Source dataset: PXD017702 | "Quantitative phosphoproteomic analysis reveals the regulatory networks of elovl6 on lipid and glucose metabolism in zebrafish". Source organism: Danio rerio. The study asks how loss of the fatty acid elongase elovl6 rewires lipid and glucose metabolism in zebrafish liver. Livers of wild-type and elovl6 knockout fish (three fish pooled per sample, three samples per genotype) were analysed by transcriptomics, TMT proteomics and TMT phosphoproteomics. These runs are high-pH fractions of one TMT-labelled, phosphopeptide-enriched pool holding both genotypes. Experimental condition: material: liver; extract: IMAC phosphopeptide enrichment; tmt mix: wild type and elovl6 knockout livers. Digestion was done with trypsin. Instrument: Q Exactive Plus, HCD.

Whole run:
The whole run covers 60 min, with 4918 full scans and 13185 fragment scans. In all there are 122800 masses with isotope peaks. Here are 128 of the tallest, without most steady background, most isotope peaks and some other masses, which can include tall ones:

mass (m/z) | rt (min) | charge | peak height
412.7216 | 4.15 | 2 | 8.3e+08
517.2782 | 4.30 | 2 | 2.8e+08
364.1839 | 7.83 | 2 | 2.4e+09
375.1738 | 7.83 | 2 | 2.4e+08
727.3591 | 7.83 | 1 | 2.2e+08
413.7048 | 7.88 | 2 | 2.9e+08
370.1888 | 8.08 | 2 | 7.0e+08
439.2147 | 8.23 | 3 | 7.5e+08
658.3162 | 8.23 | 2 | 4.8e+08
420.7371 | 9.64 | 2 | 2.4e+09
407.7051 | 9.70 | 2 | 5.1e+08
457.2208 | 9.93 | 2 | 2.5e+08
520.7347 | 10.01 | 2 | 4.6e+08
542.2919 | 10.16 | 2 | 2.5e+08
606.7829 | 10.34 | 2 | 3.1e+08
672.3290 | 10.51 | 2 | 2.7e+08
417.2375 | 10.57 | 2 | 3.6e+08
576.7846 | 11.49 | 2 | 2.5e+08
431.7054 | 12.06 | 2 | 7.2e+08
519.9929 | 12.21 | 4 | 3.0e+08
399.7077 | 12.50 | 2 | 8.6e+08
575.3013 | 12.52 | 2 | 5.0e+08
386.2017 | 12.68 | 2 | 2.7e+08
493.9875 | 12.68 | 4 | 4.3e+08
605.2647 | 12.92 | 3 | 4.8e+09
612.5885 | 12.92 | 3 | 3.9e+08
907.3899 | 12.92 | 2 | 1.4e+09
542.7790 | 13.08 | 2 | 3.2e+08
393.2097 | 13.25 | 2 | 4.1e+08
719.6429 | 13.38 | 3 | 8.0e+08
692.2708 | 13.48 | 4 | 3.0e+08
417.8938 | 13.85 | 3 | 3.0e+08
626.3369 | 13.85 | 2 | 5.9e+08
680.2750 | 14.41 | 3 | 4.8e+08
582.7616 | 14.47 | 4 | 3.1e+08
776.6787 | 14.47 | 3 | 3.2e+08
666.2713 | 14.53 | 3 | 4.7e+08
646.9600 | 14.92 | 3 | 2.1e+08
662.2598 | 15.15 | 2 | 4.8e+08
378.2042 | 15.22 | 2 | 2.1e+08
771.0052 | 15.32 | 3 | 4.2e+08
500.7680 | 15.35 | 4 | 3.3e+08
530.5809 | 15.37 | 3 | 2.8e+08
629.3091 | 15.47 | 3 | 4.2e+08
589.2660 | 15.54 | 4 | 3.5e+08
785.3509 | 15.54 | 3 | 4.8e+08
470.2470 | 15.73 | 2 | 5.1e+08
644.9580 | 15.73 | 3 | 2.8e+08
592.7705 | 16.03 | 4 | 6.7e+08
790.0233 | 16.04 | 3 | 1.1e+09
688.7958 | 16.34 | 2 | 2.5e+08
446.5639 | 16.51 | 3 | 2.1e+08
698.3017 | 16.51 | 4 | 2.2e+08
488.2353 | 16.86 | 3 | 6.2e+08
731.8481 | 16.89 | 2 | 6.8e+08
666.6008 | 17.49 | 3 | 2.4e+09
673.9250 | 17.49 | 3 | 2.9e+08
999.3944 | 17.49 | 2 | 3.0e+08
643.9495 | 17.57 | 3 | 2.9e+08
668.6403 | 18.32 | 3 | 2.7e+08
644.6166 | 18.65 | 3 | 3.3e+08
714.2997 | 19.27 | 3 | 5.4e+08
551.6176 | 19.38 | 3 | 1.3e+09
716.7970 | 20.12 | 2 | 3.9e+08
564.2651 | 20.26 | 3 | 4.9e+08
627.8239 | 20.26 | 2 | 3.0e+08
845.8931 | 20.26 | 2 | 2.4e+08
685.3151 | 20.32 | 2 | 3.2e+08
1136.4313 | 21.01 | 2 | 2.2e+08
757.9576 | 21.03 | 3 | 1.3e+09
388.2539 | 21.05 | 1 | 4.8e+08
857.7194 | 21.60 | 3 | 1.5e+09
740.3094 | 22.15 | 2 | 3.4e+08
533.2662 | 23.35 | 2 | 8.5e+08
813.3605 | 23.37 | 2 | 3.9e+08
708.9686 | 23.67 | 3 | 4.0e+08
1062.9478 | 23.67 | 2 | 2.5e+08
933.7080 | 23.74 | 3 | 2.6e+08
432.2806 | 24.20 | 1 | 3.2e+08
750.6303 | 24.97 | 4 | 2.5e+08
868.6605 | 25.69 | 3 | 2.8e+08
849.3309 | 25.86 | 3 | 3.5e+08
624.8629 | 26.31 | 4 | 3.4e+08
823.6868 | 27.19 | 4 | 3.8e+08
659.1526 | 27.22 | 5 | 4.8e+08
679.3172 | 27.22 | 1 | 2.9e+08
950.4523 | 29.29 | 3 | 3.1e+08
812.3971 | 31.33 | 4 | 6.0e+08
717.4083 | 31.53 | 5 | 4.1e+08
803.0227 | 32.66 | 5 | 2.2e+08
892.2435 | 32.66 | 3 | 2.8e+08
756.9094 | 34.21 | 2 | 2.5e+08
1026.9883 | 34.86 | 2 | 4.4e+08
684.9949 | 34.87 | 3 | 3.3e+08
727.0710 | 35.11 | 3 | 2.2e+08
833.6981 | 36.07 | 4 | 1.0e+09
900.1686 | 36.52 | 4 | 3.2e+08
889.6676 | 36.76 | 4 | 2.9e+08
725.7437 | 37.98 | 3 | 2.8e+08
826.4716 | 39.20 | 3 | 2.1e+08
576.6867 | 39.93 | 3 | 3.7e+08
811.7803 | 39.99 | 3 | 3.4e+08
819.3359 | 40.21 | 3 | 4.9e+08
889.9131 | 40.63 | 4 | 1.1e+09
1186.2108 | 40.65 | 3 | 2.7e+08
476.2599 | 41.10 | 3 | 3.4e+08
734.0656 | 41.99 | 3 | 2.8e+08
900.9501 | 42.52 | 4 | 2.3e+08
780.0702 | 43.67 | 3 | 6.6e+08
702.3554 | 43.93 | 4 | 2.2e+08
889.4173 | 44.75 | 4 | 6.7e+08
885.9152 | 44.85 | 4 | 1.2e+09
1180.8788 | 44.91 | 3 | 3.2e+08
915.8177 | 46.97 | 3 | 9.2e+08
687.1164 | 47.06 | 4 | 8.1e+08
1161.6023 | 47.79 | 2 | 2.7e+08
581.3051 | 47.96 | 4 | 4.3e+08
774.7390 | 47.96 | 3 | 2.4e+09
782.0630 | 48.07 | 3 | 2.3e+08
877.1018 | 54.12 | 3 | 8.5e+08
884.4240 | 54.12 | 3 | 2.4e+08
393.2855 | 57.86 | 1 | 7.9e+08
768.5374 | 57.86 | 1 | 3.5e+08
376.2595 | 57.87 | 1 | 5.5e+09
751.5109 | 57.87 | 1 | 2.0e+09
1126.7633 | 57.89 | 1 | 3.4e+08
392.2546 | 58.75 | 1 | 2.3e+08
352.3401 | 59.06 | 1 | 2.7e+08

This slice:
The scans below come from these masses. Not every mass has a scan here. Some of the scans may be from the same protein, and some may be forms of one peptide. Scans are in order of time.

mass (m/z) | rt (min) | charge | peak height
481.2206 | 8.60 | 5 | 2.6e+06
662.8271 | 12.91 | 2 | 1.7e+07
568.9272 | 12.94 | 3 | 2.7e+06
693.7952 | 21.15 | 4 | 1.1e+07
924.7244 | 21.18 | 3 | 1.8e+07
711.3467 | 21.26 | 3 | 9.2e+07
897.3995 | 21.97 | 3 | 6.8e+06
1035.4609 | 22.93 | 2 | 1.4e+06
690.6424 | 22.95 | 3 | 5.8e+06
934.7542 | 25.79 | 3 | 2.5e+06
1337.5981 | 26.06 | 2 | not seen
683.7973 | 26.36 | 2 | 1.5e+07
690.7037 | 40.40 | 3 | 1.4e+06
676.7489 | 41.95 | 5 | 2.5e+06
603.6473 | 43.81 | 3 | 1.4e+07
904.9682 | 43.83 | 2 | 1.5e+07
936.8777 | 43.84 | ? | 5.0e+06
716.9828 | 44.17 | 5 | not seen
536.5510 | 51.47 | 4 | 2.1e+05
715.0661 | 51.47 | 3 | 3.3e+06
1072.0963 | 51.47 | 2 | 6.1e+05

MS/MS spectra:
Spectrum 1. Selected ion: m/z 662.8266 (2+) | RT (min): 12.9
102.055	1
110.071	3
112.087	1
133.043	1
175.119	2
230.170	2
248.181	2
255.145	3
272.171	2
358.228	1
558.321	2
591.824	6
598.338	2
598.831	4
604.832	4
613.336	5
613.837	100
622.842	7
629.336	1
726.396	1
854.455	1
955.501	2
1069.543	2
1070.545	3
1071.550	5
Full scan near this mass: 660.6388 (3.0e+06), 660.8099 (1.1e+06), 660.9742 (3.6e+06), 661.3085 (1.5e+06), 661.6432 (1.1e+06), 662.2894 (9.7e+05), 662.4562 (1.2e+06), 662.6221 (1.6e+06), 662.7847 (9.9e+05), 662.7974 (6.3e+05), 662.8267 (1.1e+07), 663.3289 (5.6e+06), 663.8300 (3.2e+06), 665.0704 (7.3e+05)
Labelled peaks:
175.119,y1
272.171,y2
629.336,y5
558.321,y7²⁺
255.145,y2-NH3
598.338,b3-H3PO4
726.396,b4-H3PO4
854.455,b5-H3PO4
955.501,b6-H3PO4
613.837,parent-H3PO4²⁺
102.055,imm E
112.087,imm R-NH3
230.170,cleaved tag
Interpretation: [+42.0106]-S[+79.9663]K[+229.1629]EQQTPR
Reliability: 0.99
Not ruled out: none close
From: Heterogeneous nuclear ribonucleoprotein A1a isoform X1 (hnrnpa1a, A0A8M9QHJ0)

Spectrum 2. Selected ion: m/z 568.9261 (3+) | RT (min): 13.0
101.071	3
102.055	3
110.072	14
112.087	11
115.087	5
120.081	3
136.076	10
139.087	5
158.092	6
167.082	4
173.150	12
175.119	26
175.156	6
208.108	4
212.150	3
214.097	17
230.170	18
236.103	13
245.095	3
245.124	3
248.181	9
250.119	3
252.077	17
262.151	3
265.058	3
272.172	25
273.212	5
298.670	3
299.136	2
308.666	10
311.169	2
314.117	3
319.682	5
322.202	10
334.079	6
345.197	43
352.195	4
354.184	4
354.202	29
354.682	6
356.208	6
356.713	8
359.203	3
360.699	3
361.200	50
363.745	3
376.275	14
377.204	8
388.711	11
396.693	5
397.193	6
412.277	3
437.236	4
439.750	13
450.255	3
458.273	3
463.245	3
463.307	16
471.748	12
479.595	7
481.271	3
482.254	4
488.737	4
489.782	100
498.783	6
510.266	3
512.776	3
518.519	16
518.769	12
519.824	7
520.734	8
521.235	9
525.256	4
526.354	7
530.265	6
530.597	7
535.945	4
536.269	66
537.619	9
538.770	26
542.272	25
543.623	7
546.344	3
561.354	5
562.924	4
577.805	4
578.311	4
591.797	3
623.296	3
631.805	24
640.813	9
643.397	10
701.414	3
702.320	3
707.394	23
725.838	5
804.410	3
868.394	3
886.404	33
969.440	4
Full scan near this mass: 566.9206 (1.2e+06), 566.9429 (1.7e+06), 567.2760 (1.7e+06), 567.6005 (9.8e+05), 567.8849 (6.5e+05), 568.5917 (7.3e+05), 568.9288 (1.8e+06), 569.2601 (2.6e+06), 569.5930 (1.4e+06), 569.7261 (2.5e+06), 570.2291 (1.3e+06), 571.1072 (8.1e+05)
Labelled peaks:
175.119,y1
262.151,y2
702.320,y5
886.404,y7
345.197,b1
482.254,b2
319.682,b3²⁺
158.092,y1-NH3
245.124,y2-NH3
868.394,y7-H2O
969.440,y8-H3PO4
631.805,y10-H3PO4²⁺
311.169,b3-NH3²⁺
361.200,b4-H3PO4²⁺
510.266,b7-H3PO4²⁺
591.797,b8-H3PO4²⁺
536.269,parent-H3PO4³⁺
562.924,parent-H2O³⁺
299.136,PSN internal
110.072,imm H
112.087,imm R-NH3
136.076,imm Y
230.170,cleaved tag
Interpretation: [+229.1629]-DHRT[+79.9663]PSNYYSR
Reliability: 0.99
Not ruled out: none close
From: Dual specificity protein kinase CLK2 isoform X1 (clk2a, A0AC58HYG4)

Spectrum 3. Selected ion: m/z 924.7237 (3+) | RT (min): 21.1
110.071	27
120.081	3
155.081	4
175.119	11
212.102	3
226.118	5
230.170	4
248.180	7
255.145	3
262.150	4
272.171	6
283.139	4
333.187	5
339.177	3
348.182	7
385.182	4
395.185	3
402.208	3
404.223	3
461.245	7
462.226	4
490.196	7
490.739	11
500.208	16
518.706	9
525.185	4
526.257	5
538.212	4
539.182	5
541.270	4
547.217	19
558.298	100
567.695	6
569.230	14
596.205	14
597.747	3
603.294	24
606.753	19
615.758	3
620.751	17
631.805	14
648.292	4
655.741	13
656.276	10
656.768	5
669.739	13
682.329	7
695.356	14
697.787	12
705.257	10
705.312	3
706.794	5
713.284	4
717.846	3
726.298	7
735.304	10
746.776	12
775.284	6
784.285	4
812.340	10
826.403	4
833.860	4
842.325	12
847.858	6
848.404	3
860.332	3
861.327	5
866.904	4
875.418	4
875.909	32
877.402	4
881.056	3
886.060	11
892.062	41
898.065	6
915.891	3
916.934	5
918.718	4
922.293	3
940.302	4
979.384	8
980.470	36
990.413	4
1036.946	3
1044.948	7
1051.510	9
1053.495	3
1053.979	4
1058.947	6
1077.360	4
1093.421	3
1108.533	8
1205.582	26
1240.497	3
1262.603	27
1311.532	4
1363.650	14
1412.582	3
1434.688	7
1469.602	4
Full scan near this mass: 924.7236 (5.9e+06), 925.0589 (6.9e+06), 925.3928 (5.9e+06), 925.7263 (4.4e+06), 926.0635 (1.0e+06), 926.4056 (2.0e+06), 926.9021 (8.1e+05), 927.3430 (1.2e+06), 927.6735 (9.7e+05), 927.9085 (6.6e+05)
Labelled peaks:
175.119,y1
262.150,y2
333.187,y3
404.223,y4
461.245,y5
558.298,y6
695.356,y7
348.182,y7²⁺
826.403,y8
462.226,y9²⁺
980.470,y10
490.739,y10²⁺
1051.510,y11
526.257,y11²⁺
1108.533,y12
1205.582,y13
603.294,y13²⁺
1262.603,y14
631.805,y14²⁺
1363.650,y15
682.329,y15²⁺
1434.688,y16
717.846,y16²⁺
848.404,y19²⁺
916.934,y20²⁺
385.182,b3
500.208,b4
940.302,b8
1077.360,b9
539.182,b9²⁺
567.695,b10²⁺
596.205,b11²⁺
669.739,b12²⁺
705.257,b13²⁺
784.285,b15²⁺
861.327,b17²⁺
541.270,y6-NH3
339.177,y7-H2O²⁺
569.230,b5-H3PO4
713.284,b7-H3PO4
842.325,b8-H3PO4
922.293,b8-H2O
979.384,b9-H3PO4
490.196,b9-H3PO4²⁺
518.706,b10-H3PO4²⁺
1093.421,b11-H3PO4
547.217,b11-H3PO4²⁺
1240.497,b12-H3PO4
620.751,b12-H3PO4²⁺
1311.532,b13-H3PO4
1412.582,b14-H3PO4
706.794,b14-H3PO4²⁺
746.776,b14-H2O²⁺
1469.602,b15-H3PO4
735.304,b15-H3PO4²⁺
775.284,b15-H2O²⁺
812.340,b17-H3PO4²⁺
847.858,b18-H3PO4²⁺
990.413,b21-H3PO4²⁺
1058.947,b22-H3PO4²⁺
892.062,parent-H3PO4³⁺
918.718,parent-H2O³⁺
155.081,GP internal
212.102,GPG internal
226.118,PGA internal
283.139,GPGA internal
110.071,imm H
120.081,imm F
Interpretation: [+42.0106]-ADRDS[+79.9663]GSEHGGFATGPGAGPMHPGAASR
Reliability: 0.90
Not ruled out: [+42.0106]-ADRDSGS[+79.9663]EHGGFATGPGAGPMHPGAASR (0.05)
The fragments leave the site open.
From: Purine-rich element-binding protein Ab (purab, A0A0R4I9N0)

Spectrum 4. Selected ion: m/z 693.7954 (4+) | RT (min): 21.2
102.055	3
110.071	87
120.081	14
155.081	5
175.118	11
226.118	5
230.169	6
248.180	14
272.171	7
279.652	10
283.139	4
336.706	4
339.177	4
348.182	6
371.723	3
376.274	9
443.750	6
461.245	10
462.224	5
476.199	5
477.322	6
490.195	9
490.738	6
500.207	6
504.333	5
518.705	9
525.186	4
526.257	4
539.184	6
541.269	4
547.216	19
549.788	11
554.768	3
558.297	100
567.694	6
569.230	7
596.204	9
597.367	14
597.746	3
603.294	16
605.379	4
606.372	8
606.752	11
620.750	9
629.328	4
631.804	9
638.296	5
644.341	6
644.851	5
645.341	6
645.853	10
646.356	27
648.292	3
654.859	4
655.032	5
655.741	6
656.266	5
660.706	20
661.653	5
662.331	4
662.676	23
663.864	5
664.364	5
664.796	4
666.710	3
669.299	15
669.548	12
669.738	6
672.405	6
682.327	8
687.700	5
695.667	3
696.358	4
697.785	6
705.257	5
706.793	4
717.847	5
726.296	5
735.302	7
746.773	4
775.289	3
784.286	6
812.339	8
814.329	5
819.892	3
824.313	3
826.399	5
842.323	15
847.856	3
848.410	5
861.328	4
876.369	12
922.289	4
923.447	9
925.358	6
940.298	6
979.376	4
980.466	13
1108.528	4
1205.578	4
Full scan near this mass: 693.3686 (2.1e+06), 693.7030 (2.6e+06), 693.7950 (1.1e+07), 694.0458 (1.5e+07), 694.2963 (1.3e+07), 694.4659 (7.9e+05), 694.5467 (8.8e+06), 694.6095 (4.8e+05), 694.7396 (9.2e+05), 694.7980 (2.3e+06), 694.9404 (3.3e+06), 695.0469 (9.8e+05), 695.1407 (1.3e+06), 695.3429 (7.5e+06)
The same neutral mass as scan 3, in a different charge state and at about the same time. Recurring here: that scan's y10²⁺, y11²⁺, y12, y13, y13²⁺, y14²⁺, y15²⁺ and y16²⁺.
Labelled peaks:
175.118,y1
461.245,y5
558.297,y6
279.652,y6²⁺
348.182,y7²⁺
826.399,y8
923.447,y9
462.224,y9²⁺
980.466,y10
490.738,y10²⁺
526.257,y11²⁺
1108.528,y12
554.768,y12²⁺
1205.578,y13
603.294,y13²⁺
631.804,y14²⁺
682.327,y15²⁺
717.847,y16²⁺
819.892,y18²⁺
597.746,y25⁴⁺
500.207,b4
940.298,b8
539.184,b9²⁺
567.694,b10²⁺
596.204,b11²⁺
669.738,b12²⁺
705.257,b13²⁺
784.286,b15²⁺
861.328,b17²⁺
925.358,b19²⁺
541.269,y6-NH3
339.177,y7-H2O²⁺
569.230,b5-H3PO4
842.323,b8-H3PO4
922.289,b8-H2O
979.376,b9-H3PO4
490.195,b9-H3PO4²⁺
518.705,b10-H3PO4²⁺
547.216,b11-H3PO4²⁺
620.750,b12-H3PO4²⁺
656.266,b13-H3PO4²⁺
706.793,b14-H3PO4²⁺
746.773,b14-H2O²⁺
735.302,b15-H3PO4²⁺
775.289,b15-H2O²⁺
812.339,b17-H3PO4²⁺
847.856,b18-H3PO4²⁺
876.369,b19-H3PO4²⁺
669.299,parent-H3PO4⁴⁺
155.081,GP internal
226.118,PGA internal
283.139,GPGA internal
102.055,imm E
110.071,imm H
120.081,imm F
669.548,parent-H3PO4⁴⁺ 13C
Interpretation: [+42.0106]-ADRDS[+79.9663]GSEHGGFATGPGAGPMHPGAASR
Reliability: 0.85
Not ruled out: [+42.0106]-ADRDSGS[+79.9663]EHGGFATGPGAGPMHPGAASR (0.15)
The fragments leave the site open.
From: Purine-rich element-binding protein Ab (purab, A0A0R4I9N0)

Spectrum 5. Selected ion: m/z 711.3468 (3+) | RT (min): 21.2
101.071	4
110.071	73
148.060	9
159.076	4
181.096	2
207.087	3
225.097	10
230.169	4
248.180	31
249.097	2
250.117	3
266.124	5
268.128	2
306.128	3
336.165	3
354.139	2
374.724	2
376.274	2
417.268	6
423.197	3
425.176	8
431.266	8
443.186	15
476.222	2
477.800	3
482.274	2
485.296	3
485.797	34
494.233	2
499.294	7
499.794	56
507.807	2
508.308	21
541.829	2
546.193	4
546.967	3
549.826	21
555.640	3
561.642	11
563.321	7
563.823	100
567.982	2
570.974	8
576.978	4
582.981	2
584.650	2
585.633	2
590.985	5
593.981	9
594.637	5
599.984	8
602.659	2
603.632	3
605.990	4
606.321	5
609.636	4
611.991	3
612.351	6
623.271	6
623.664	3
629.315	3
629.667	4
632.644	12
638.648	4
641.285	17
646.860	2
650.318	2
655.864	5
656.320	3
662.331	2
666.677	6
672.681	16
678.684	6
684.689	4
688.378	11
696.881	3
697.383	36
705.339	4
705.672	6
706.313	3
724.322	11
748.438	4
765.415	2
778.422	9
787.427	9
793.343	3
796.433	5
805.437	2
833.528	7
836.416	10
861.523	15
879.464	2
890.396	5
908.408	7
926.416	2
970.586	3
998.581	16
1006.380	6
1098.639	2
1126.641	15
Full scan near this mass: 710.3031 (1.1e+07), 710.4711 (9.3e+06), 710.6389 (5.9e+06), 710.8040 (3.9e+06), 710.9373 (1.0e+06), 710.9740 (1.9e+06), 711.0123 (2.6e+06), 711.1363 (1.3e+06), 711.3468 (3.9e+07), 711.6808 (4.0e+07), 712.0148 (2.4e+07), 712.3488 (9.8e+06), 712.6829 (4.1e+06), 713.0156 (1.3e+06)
Labelled peaks: no ion series assigned
Interpretation: none found

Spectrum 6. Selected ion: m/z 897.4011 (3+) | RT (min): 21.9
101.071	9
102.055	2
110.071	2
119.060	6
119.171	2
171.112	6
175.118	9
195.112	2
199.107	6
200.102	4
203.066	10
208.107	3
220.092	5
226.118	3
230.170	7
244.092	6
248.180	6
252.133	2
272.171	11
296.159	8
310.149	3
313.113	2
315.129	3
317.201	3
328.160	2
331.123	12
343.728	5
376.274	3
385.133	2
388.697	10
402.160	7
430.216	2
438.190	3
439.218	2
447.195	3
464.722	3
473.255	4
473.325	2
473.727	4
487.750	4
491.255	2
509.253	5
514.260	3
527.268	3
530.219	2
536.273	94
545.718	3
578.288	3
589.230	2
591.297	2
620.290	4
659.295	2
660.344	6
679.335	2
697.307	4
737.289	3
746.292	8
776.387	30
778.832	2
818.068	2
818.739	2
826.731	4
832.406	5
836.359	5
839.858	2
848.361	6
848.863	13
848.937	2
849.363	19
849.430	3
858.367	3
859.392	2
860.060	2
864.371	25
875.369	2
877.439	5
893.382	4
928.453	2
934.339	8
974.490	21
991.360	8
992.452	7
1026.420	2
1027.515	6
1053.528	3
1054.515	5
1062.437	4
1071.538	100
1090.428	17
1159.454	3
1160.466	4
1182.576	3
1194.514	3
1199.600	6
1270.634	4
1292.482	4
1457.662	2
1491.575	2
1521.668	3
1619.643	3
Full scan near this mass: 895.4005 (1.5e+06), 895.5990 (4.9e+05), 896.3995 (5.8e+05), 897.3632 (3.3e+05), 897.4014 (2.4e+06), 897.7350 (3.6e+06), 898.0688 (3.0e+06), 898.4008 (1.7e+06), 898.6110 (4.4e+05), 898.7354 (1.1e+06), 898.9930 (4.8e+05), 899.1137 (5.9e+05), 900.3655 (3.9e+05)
Labelled peaks:
175.118,y1
491.255,y4
578.288,y5
679.335,y6
776.387,y7
388.697,y7²⁺
877.439,y8
439.218,y8²⁺
974.490,y9
487.750,y9²⁺
1071.538,y10
536.273,y10²⁺
1199.600,y11
1270.634,y12
317.201,b1
934.339,b6
991.360,b7
1090.428,b8
1292.482,b10
1491.575,b12
1619.643,b13
430.216,y8-H2O²⁺
1053.528,y10-H2O
1054.515,y10-NH3
527.268,y10-H2O²⁺
1182.576,y11-NH3
591.297,y11-H2O²⁺
473.255,b3-H3PO4
620.290,b4-H3PO4
836.359,b6-H3PO4
893.382,b7-H3PO4
992.452,b8-H3PO4
1159.454,b9-H2O
1194.514,b10-H3PO4
1521.668,b13-H3PO4
1062.437,a8
171.112,PT-CO internal
195.112,PP internal
199.107,PT internal
200.102,QA internal
203.066,SD internal
226.118,QP internal
244.092,DQ internal
296.159,PPT internal
313.113,SDQ-H2O internal
315.129,DQA internal
328.160,QAQ internal
331.123,SDQ internal
402.160,SDQA internal
101.071,imm Q
230.170,cleaved tag
1160.466,b9-H2O 13C
Interpretation: [+229.1629]-SSS[+79.9663]M[+15.9949]TDGVSDQAQPPTPTSSQTR
Reliability: 0.40
Not ruled out: [+229.1629]-SS[+79.9663]SM[+15.9949]TDGVSDQAQPPTPTSSQTR (0.40); [+229.1629]-SSSM[+15.9949]T[+79.9663]DGVSDQAQPPTPTSSQTR (0.15)
The fragments leave the site open.
From: a variant or close relative of E3 ubiquitin-protein ligase NEDD4-like (nedd4l, A0A8M9PD40)

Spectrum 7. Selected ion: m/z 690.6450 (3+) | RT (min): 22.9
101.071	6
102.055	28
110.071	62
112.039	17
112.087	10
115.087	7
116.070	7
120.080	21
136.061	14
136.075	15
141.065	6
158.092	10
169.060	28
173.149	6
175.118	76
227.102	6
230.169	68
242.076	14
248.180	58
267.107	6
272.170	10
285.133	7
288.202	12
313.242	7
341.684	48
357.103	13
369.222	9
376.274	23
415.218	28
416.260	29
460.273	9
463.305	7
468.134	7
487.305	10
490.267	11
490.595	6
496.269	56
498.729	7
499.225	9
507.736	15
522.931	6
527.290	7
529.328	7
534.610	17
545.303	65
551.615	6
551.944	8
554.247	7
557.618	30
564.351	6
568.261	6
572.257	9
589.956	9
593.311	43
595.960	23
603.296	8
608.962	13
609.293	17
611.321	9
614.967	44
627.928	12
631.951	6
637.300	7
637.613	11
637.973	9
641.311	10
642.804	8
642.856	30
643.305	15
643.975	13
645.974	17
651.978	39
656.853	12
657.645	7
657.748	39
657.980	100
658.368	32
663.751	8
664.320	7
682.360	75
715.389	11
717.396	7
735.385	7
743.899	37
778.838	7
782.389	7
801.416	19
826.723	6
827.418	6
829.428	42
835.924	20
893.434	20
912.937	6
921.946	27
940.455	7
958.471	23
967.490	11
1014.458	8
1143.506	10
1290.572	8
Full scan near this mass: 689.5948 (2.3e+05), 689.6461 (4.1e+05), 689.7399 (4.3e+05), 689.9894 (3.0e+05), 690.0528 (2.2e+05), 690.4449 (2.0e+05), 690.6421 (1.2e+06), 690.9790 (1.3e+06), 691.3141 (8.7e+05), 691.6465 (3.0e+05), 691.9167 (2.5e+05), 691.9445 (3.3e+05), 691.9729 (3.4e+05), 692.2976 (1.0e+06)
Labelled peaks:
175.118,y1
288.202,y2
416.260,y3
545.303,y4
682.360,y5
341.684,y5²⁺
829.428,y6
415.218,y6²⁺
958.471,y7
658.368,y8²⁺
715.389,y9²⁺
743.899,y10²⁺
801.416,y11²⁺
158.092,y1-NH3
527.290,y4-H2O
940.455,y7-H2O
735.385,y10-NH3²⁺
835.924,y12-H3PO4²⁺
893.434,y13-H3PO4²⁺
921.946,y14-H3PO4²⁺
169.060,b2-H2O
1014.458,b8-H3PO4
507.736,b8-H3PO4²⁺
1143.506,b9-H3PO4
572.257,b9-H3PO4²⁺
1290.572,b10-H3PO4
778.838,b12-H3PO4²⁺
102.055,a1
657.980,parent-H3PO4³⁺
267.107,HE internal
285.133,FH internal
487.305,K[+229.1629]E internal
529.328,GNK[+229.1629] internal
101.071,imm Q
110.071,imm H
112.087,imm R-NH3
120.080,imm F
230.169,cleaved tag
Interpretation: [+42.0106]-SGDS[+79.9663]DGNK[+229.1629]EFHEQLR
Reliability: 0.99
Not ruled out: none close
From: 17S U2 SnRNP complex component HTATSF1 (htatsf1, Q7SXJ9)

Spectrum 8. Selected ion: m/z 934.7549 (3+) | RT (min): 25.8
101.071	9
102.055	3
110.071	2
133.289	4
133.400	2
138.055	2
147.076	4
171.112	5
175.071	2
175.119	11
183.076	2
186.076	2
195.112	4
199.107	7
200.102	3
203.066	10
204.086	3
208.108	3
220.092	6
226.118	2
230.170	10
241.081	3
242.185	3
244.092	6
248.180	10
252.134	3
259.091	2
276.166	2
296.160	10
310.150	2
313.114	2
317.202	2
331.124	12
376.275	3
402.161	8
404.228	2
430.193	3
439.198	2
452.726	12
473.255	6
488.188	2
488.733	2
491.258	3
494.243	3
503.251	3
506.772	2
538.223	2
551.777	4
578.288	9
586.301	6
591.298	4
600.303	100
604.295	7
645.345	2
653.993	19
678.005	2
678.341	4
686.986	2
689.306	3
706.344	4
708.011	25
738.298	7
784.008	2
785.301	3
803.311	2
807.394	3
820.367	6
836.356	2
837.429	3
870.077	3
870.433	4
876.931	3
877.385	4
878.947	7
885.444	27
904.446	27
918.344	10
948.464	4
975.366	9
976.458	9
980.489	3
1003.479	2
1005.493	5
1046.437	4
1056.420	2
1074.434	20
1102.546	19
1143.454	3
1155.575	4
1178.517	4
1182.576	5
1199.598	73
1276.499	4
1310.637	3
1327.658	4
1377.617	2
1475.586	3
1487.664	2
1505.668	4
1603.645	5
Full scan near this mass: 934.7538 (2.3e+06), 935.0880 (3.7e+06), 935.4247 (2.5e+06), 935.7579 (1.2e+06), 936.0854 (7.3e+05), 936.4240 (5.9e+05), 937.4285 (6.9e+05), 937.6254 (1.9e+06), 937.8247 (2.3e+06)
Labelled peaks:
175.119,y1
276.166,y2
491.258,y4
578.288,y5
706.344,y6
807.394,y7
904.446,y8
452.726,y8²⁺
1005.493,y9
503.251,y9²⁺
1102.546,y10
551.777,y10²⁺
1199.598,y11
600.303,y11²⁺
1327.658,y12
317.202,b1
803.311,b5
918.344,b6
975.366,b7
1074.434,b8
1276.499,b10
1475.586,b12
1603.645,b13
494.243,y9-H2O²⁺
1182.576,y11-NH3
591.298,y11-H2O²⁺
1310.637,y12-NH3
473.255,b3-H3PO4
604.295,b4-H3PO4
785.301,b5-H2O
820.367,b6-H3PO4
877.385,b7-H3PO4
976.458,b8-H3PO4
1056.420,b8-H2O
1143.454,b9-H2O
1178.517,b10-H3PO4
1377.617,b12-H3PO4
1505.668,b13-H3PO4
1046.437,a8
147.076,SS-CO internal
171.112,PT-CO internal
175.071,SS internal
195.112,PP internal
199.107,PT internal
200.102,QA internal
203.066,SD internal
226.118,QP internal
244.092,DQ internal
296.160,PPT internal
313.114,SDQ-H2O internal
331.124,SDQ internal
402.161,SDQA internal
430.193,VSDQ internal
101.071,imm Q
230.170,cleaved tag
Interpretation: [+229.1629]-SSS[+79.9663]MTDGVSDQAQPPTPTQSSQTR
Reliability: 0.55
Not ruled out: [+229.1629]-SS[+79.9663]SMTDGVSDQAQPPTPTQSSQTR (0.40)
The fragments leave the site open.
From: E3 ubiquitin-protein ligase NEDD4-like (nedd4l, A0A8M9PD40)

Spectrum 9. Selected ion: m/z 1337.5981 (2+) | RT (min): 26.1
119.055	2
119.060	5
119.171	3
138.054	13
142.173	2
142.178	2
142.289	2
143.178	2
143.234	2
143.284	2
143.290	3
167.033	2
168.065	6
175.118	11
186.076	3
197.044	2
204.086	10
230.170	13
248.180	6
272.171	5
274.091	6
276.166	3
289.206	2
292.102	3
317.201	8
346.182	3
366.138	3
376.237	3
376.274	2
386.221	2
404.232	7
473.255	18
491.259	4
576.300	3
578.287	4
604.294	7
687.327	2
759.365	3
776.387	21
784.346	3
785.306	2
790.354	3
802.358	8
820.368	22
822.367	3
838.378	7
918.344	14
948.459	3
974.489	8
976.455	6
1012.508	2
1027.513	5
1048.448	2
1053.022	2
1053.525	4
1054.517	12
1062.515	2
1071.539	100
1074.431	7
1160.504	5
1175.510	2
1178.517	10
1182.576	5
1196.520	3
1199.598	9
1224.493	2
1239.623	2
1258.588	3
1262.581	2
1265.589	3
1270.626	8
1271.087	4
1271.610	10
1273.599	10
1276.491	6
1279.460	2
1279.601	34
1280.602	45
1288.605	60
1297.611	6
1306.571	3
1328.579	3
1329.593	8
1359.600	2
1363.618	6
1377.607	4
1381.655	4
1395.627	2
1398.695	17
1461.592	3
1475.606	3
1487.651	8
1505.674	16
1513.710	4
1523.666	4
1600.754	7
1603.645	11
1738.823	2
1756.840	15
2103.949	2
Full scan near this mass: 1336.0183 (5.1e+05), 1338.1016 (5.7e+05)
Labelled peaks:
175.118,y1
276.166,y2
491.259,y4
578.287,y5
776.387,y7
974.489,y9
1071.539,y10
1199.598,y11
1270.626,y12
1398.695,y13
1513.710,y14
1600.754,y15
1756.840,y17
2103.949,y20
317.201,b1
918.344,b6
1074.431,b8
1276.491,b10
1603.645,b13
759.365,y7-NH3
1053.525,y10-H2O
1054.517,y10-NH3
1182.576,y11-NH3
1381.655,y13-NH3
1738.823,y17-H2O
386.221,b2-H3PO4
473.255,b3-H3PO4
604.294,b4-H3PO4
785.306,b5-H2O
820.368,b6-H3PO4
976.455,b8-H3PO4
1178.517,b10-H3PO4
1306.571,b11-H3PO4
1377.607,b12-H3PO4
1505.674,b13-H3PO4
289.206,a1
1288.605,parent-H3PO4²⁺
1328.579,parent-H2O²⁺
230.170,cleaved tag
Interpretation: [+229.1629]-SS[+79.9663]SMTDGVSDQAQPPTPTSSQTR
Reliability: 0.75
Not ruled out: [+229.1629]-SSS[+79.9663]MTDGVSDQAQPPTPTSSQTR (0.20)
The fragments leave the site open.
From: a variant or close relative of E3 ubiquitin-protein ligase NEDD4-like (nedd4l, A0A8M9PD40)

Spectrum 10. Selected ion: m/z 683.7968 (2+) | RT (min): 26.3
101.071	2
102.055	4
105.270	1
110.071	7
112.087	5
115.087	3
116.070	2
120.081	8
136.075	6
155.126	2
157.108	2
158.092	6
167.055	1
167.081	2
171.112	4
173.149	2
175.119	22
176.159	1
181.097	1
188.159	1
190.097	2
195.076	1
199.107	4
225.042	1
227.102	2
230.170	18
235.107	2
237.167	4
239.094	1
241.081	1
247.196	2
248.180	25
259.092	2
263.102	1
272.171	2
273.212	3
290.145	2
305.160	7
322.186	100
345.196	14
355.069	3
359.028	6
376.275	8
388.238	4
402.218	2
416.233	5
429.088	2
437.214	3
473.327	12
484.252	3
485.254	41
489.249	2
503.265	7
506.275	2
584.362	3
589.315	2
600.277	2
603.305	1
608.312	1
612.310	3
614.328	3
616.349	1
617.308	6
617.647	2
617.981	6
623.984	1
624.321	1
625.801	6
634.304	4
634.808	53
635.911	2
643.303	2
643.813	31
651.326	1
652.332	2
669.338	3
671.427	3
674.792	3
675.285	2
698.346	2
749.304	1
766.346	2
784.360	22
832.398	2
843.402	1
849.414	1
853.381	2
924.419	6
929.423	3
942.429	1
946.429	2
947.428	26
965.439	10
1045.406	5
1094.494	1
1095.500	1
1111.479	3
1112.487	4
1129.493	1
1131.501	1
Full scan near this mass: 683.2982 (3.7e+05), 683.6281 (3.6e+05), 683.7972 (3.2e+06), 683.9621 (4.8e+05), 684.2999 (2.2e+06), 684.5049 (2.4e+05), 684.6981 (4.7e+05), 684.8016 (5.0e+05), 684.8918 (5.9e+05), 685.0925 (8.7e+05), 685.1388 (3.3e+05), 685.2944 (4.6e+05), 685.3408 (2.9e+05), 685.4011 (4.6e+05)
Labelled peaks:
175.119,y1
322.186,y2
437.214,y3
600.277,y4
784.360,y6
345.196,b1
416.233,b2
1045.406,b7
157.108,y1-H2O
158.092,y1-NH3
305.160,y2-NH3
766.346,y6-H2O
853.381,y7-H3PO4
924.419,y8-H3PO4
485.254,b3-H3PO4
669.338,b5-H3PO4
749.304,b5-H2O
832.398,b6-H3PO4
947.428,b7-H3PO4
1094.494,b8-H3PO4
388.238,a2
634.808,parent-H3PO4²⁺
674.792,parent-H2O²⁺
675.285,parent-NH3²⁺
235.107,DF-CO internal
263.102,DF internal
112.087,imm R-NH3
120.081,imm F
136.075,imm Y
230.170,cleaved tag
1095.500,b8-H3PO4 13C
Interpretation: [+229.1629]-DAS[+79.9663]PSYDFR
Reliability: 0.99
Not ruled out: none close
From: Dual specificity protein kinase CLK2 isoform X1 (clk2a, A0AC58HYG4)

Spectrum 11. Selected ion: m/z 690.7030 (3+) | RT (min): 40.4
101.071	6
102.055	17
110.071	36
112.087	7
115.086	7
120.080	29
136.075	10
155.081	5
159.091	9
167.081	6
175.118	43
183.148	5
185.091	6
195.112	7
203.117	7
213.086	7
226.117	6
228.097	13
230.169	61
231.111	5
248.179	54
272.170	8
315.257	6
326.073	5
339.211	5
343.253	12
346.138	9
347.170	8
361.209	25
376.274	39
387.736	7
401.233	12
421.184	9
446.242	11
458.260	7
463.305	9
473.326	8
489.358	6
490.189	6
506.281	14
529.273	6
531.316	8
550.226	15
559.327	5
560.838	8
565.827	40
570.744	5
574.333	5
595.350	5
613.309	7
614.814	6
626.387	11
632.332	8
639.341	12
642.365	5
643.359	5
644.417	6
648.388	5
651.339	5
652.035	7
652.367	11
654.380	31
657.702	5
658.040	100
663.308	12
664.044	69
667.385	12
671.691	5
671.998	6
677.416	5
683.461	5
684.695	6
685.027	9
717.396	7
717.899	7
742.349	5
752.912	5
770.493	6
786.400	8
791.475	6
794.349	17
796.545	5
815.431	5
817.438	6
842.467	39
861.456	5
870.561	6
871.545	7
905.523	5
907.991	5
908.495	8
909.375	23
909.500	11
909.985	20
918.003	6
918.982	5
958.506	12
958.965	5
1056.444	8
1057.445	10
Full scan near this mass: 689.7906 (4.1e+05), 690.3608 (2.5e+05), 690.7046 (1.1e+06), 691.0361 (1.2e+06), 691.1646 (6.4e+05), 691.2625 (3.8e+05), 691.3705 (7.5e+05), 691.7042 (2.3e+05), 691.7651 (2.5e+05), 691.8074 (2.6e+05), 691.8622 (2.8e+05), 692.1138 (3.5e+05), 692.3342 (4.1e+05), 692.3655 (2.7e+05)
Labelled peaks:
175.118,y1
632.332,y5
842.467,y7
343.253,b1
644.417,b4
791.475,b5
905.523,b6
531.316,b7²⁺
614.814,b8²⁺
815.431,y14-H3PO4²⁺
565.827,b8-H3PO4²⁺
315.257,a1
658.040,parent-H3PO4³⁺
684.695,parent-H2O³⁺
685.027,parent-NH3³⁺
101.071,imm Q
102.055,imm E
112.087,imm R-NH3
120.080,imm F
230.169,cleaved tag
Interpretation: [+229.1629]-LTTVFNRS[+79.9663]PILQSER
Reliability: 0.99
Not ruled out: none close
From: Ras-associated forkhead-associated dilute domain protein (radil2a, J9PK17)

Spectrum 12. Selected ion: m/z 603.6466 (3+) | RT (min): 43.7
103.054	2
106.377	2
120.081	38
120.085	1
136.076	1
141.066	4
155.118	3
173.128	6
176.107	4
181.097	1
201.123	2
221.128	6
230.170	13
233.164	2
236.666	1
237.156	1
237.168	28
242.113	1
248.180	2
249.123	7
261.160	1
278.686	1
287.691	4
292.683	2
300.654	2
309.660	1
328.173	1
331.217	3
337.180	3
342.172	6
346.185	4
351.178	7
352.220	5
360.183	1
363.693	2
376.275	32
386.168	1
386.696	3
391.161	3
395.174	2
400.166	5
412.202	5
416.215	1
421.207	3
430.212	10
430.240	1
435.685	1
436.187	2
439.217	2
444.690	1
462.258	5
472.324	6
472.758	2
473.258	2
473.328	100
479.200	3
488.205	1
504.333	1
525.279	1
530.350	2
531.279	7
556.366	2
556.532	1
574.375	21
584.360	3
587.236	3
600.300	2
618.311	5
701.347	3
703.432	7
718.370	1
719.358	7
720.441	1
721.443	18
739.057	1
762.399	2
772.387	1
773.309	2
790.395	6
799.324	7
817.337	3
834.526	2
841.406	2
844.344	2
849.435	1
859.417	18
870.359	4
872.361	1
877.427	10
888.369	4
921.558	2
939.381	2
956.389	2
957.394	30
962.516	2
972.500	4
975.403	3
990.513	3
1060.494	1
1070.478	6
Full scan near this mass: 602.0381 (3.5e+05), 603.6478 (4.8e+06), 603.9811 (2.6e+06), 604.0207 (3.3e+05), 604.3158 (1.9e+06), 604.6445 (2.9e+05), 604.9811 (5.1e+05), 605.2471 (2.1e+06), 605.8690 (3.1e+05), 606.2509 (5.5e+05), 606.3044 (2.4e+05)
Labelled peaks:
376.275,y1
473.328,y2
237.168,y2²⁺
574.375,y3
287.691,y3²⁺
721.443,y4
834.526,y5
921.558,y6
331.217,b1
462.258,b2
817.337,b5
888.369,b6
975.403,b7
556.366,y3-H2O
278.686,y3-H2O²⁺
703.432,y4-H2O
352.220,y4-H2O²⁺
531.279,b3-H3PO4
618.311,b4-H3PO4
719.358,b5-H3PO4
799.324,b5-H2O
790.395,b6-H3PO4
870.359,b6-H2O
877.427,b7-H3PO4
957.394,b7-H2O
990.513,b8-H3PO4
1070.478,b8-H2O
173.128,SI-CO internal
201.123,SI internal
221.128,FT-CO internal
233.164,IF-CO internal
249.123,FT internal
261.160,IF internal
120.081,imm F
230.170,cleaved tag
Interpretation: [+229.1629]-TMS[+79.9663]STASIFTPK[+229.1629]
Reliability: 0.90
Not ruled out: [+229.1629]-TMSS[+79.9663]TASIFTPK[+229.1629] (0.10)
The fragments leave the site open.
From: Mitotic interactor and substrate of PLK1 isoform X1 (misp, A0A0R4IHS7)

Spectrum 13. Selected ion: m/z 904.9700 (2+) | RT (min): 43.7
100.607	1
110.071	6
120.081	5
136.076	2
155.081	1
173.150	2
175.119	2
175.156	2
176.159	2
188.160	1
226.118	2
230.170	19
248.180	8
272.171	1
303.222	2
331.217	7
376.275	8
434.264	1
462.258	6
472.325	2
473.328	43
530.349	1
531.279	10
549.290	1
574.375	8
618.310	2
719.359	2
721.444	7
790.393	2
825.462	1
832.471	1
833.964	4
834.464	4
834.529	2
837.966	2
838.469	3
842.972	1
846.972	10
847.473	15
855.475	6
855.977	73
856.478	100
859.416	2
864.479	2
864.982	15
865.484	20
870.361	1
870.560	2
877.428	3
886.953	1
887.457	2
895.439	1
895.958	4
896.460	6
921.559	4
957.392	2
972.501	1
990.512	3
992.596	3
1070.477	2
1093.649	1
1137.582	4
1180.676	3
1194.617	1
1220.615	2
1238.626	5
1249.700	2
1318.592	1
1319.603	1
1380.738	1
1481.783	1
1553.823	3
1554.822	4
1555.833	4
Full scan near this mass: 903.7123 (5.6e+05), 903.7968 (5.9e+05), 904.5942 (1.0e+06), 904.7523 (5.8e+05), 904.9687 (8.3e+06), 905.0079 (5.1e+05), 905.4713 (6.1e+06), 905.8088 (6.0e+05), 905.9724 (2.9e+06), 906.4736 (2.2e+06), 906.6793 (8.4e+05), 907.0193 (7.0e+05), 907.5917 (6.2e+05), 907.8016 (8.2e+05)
Same neutral mass as scan 12, in a different charge state and at about the same time. Shared peaks include scan 12's b1, b2, y1, y2, y3, y4, y5 and y6.
Labelled peaks:
376.275,y1
473.328,y2
574.375,y3
721.444,y4
834.529,y5
921.559,y6
992.596,y7
1093.649,y8
1180.676,y9
331.217,b1
462.258,b2
1249.700,y10-H3PO4
1380.738,y11-H3PO4
531.279,b3-H3PO4
618.310,b4-H3PO4
719.359,b5-H3PO4
790.393,b6-H3PO4
870.361,b6-H2O
877.428,b7-H3PO4
957.392,b7-H2O
990.512,b8-H3PO4
1070.477,b8-H2O
1137.582,b9-H3PO4
1238.626,b10-H3PO4
1318.592,b10-H2O
303.222,a1
434.264,a2
855.977,parent-H3PO4²⁺
895.958,parent-H2O²⁺
896.460,parent-NH3²⁺
120.081,imm F
230.170,cleaved tag
856.478,parent-H3PO4²⁺ 13C
1319.603,b10-H2O 13C
Interpretation: [+229.1629]-TMS[+79.9663]STASIFTPK[+229.1629]
Reliability: 0.60
Not ruled out: [+229.1629]-TMSS[+79.9663]TASIFTPK[+229.1629] (0.40)
The fragments leave the site open.
From: Mitotic interactor and substrate of PLK1 isoform X1 (misp, A0A0R4IHS7)

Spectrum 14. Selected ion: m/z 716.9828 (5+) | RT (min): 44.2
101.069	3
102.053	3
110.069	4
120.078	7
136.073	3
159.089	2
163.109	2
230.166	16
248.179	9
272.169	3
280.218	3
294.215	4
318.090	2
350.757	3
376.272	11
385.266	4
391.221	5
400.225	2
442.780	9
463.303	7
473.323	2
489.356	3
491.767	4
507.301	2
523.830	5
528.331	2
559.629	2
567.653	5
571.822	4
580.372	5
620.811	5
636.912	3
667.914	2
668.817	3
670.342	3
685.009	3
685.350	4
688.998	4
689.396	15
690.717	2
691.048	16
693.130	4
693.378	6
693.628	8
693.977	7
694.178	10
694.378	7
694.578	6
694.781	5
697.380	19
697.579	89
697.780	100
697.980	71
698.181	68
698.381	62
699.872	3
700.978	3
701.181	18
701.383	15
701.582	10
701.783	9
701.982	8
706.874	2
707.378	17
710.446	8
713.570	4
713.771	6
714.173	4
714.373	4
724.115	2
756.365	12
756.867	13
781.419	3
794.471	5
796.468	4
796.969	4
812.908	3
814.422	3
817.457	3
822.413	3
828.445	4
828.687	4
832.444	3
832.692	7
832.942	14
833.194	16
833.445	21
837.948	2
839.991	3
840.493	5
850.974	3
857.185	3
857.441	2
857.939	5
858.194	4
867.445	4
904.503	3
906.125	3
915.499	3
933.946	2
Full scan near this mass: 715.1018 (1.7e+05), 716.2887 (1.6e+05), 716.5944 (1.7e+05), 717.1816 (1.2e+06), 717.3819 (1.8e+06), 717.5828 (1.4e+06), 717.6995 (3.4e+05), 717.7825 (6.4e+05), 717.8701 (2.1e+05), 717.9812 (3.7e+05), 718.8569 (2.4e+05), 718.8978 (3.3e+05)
Labelled peaks: no ion series assigned
Interpretation: no peptide assigned

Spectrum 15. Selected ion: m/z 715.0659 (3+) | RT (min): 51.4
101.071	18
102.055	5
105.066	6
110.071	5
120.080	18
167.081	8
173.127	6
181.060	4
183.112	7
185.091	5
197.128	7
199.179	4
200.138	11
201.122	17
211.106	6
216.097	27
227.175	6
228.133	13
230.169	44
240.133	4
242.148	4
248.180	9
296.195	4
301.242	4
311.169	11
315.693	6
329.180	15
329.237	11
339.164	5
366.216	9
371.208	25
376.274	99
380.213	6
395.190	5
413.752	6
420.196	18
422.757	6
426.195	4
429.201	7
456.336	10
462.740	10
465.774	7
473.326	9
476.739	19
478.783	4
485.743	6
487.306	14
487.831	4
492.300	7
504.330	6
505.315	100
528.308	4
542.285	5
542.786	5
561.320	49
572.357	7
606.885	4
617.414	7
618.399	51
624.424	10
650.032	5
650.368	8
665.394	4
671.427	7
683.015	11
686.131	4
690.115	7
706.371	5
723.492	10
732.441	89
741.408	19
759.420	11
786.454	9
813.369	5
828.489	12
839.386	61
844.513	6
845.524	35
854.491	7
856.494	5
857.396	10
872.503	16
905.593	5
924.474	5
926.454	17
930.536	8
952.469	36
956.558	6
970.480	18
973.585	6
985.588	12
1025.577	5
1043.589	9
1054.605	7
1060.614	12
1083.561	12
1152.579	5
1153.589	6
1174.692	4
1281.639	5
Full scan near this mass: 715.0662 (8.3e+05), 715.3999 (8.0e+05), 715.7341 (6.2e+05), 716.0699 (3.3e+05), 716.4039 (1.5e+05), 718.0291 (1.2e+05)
Labelled peaks:
376.274,y1
505.315,y2
618.399,y3
732.441,y4
845.524,y5
973.585,y6
1060.614,y7
329.237,b1
492.300,b2
857.396,b5
970.480,b6
1083.561,b7
487.306,y2-H2O
956.558,y6-NH3
478.783,y6-NH3²⁺
1043.589,y7-NH3
561.320,b3-H3PO4
759.420,b5-H3PO4
839.386,b5-H2O
872.503,b6-H3PO4
952.469,b6-H2O
985.588,b7-H3PO4
1152.579,b8-H2O
301.242,a1
173.127,LS-CO internal
183.112,LS-H2O internal
199.179,IL-CO internal
200.138,LN-CO internal
201.122,LS internal
216.097,SQ internal
227.175,IL internal
228.133,LN internal
242.148,QL internal
311.169,LSQ-H2O internal
329.180,LSQ internal
101.071,imm Q
102.055,imm E
230.169,cleaved tag
1153.589,b8-H2O 13C
Interpretation: [+229.1629]-VYS[+79.9663]PTILSQLNLEK[+229.1629]
Reliability: 0.99
Not ruled out: none close
From: Mitotic interactor and substrate of PLK1 isoform X1 (misp, A0A0R4IHS7)

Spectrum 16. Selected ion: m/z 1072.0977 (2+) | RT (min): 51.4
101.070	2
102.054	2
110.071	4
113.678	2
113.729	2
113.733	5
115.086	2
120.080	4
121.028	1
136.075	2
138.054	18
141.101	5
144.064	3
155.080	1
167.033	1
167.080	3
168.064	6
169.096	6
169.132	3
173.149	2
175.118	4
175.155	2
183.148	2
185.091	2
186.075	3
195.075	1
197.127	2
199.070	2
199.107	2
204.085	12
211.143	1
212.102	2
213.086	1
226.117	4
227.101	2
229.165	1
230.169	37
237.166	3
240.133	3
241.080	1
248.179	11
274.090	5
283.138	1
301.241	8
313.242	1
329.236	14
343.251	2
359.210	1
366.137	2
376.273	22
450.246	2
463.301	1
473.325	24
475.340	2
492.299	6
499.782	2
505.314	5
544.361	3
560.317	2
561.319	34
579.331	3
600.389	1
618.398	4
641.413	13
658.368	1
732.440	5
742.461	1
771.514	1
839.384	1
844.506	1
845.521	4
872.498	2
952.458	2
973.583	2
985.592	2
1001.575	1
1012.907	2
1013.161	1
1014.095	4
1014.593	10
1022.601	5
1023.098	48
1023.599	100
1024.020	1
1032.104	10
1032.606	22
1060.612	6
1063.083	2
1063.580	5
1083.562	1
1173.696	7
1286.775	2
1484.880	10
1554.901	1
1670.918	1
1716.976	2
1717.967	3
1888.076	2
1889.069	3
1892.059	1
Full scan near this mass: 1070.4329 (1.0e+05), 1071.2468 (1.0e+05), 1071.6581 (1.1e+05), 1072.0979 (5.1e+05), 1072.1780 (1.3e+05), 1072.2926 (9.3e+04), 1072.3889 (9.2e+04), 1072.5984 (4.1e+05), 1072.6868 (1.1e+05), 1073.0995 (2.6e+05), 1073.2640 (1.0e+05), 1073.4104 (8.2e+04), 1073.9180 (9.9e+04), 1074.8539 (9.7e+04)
The same neutral mass as scan 15, at another charge and at about the same time. The peaks in common include that scan's b7, y1, y2, y3, y4, y5, y6 and y7.
Labelled peaks:
376.273,y1
505.314,y2
618.398,y3
732.440,y4
845.521,y5
973.583,y6
1060.612,y7
1173.696,y8
1286.775,y9
1484.880,y11
329.236,b1
492.299,b2
1083.562,b7
600.389,y3-H2O
1716.976,y13-H3PO4
561.319,b3-H3PO4
658.368,b4-H3PO4
839.384,b5-H2O
872.498,b6-H3PO4
952.458,b6-H2O
985.592,b7-H3PO4
301.241,a1
1023.098,parent-H3PO4²⁺
1063.083,parent-H2O²⁺
1063.580,parent-NH3²⁺
101.070,imm Q
102.054,imm E
136.075,imm Y
230.169,cleaved tag
1023.599,parent-H3PO4²⁺ 13C
1717.967,y13-H3PO4 13C
Interpretation: [+229.1629]-VYS[+79.9663]PTILSQLNLEK[+229.1629]
Reliability: 0.99
Not ruled out: none close
From: Mitotic interactor and substrate of PLK1 isoform X1 (misp, A0A0R4IHS7)

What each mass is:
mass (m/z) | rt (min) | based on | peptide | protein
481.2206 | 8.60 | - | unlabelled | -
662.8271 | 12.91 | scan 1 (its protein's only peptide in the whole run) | [+42.0106]-S[+79.9663]K[+229.1629]EQQTPR | hnrnpa1a (rests on one peptide)
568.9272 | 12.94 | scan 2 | [+229.1629]-DHRT[+79.9663]PSNYYSR | clk2a
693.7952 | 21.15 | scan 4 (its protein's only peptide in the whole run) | [+42.0106]-ADRDS[+79.9663]GSEHGGFATGPGAGPMHPGAASR (site uncertain) | purab (rests on one peptide)
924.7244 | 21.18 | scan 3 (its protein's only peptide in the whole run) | [+42.0106]-ADRDS[+79.9663]GSEHGGFATGPGAGPMHPGAASR (site uncertain) | purab (rests on one peptide)
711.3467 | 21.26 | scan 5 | unlabelled | -
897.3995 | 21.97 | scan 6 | [+229.1629]-SSS[+79.9663]M[+15.9949]TDGVSDQAQPPTPTSSQTR (site uncertain) | a variant or close relative of nedd4l
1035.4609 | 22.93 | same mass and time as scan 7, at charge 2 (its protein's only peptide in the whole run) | [+42.0106]-SGDS[+79.9663]DGNK[+229.1629]EFHEQLR | htatsf1 (rests on one peptide)
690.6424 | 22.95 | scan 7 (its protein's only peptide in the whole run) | [+42.0106]-SGDS[+79.9663]DGNK[+229.1629]EFHEQLR | htatsf1 (rests on one peptide)
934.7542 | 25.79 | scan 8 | [+229.1629]-SSS[+79.9663]MTDGVSDQAQPPTPTQSSQTR (site uncertain) | nedd4l
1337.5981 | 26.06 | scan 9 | [+229.1629]-SS[+79.9663]SMTDGVSDQAQPPTPTSSQTR (site uncertain) | a variant or close relative of nedd4l
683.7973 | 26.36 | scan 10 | [+229.1629]-DAS[+79.9663]PSYDFR | clk2a
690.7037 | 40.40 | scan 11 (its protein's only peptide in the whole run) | [+229.1629]-LTTVFNRS[+79.9663]PILQSER | radil2a (rests on one peptide)
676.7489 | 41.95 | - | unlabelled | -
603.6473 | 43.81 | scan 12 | [+229.1629]-TMS[+79.9663]STASIFTPK[+229.1629] (site uncertain) | misp
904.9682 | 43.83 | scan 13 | [+229.1629]-TMS[+79.9663]STASIFTPK[+229.1629] (site uncertain) | misp
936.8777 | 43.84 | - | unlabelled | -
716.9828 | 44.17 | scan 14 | unlabelled | -
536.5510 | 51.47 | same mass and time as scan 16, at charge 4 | [+229.1629]-VYS[+79.9663]PTILSQLNLEK[+229.1629] | misp
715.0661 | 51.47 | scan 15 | [+229.1629]-VYS[+79.9663]PTILSQLNLEK[+229.1629] | misp
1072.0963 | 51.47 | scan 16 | [+229.1629]-VYS[+79.9663]PTILSQLNLEK[+229.1629] | misp

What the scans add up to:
- Scans 2 and 10: 2 peptides of Dual specificity protein kinase CLK2 isoform X1 (clk2a, A0AC58HYG4). These scans cover residues 102-121 of its 527 residues.
- Scans 6, 8 and 9: 2 peptides of E3 ubiquitin-protein ligase NEDD4-like (nedd4l, A0A8M9PD40) or of its close relatives.
- Scans 12, 13, 15 and 16: 2 peptides of Mitotic interactor and substrate of PLK1 isoform X1 (misp, A0A0R4IHS7). These scans cover residues 360-371 and 674-687 of its 928 residues.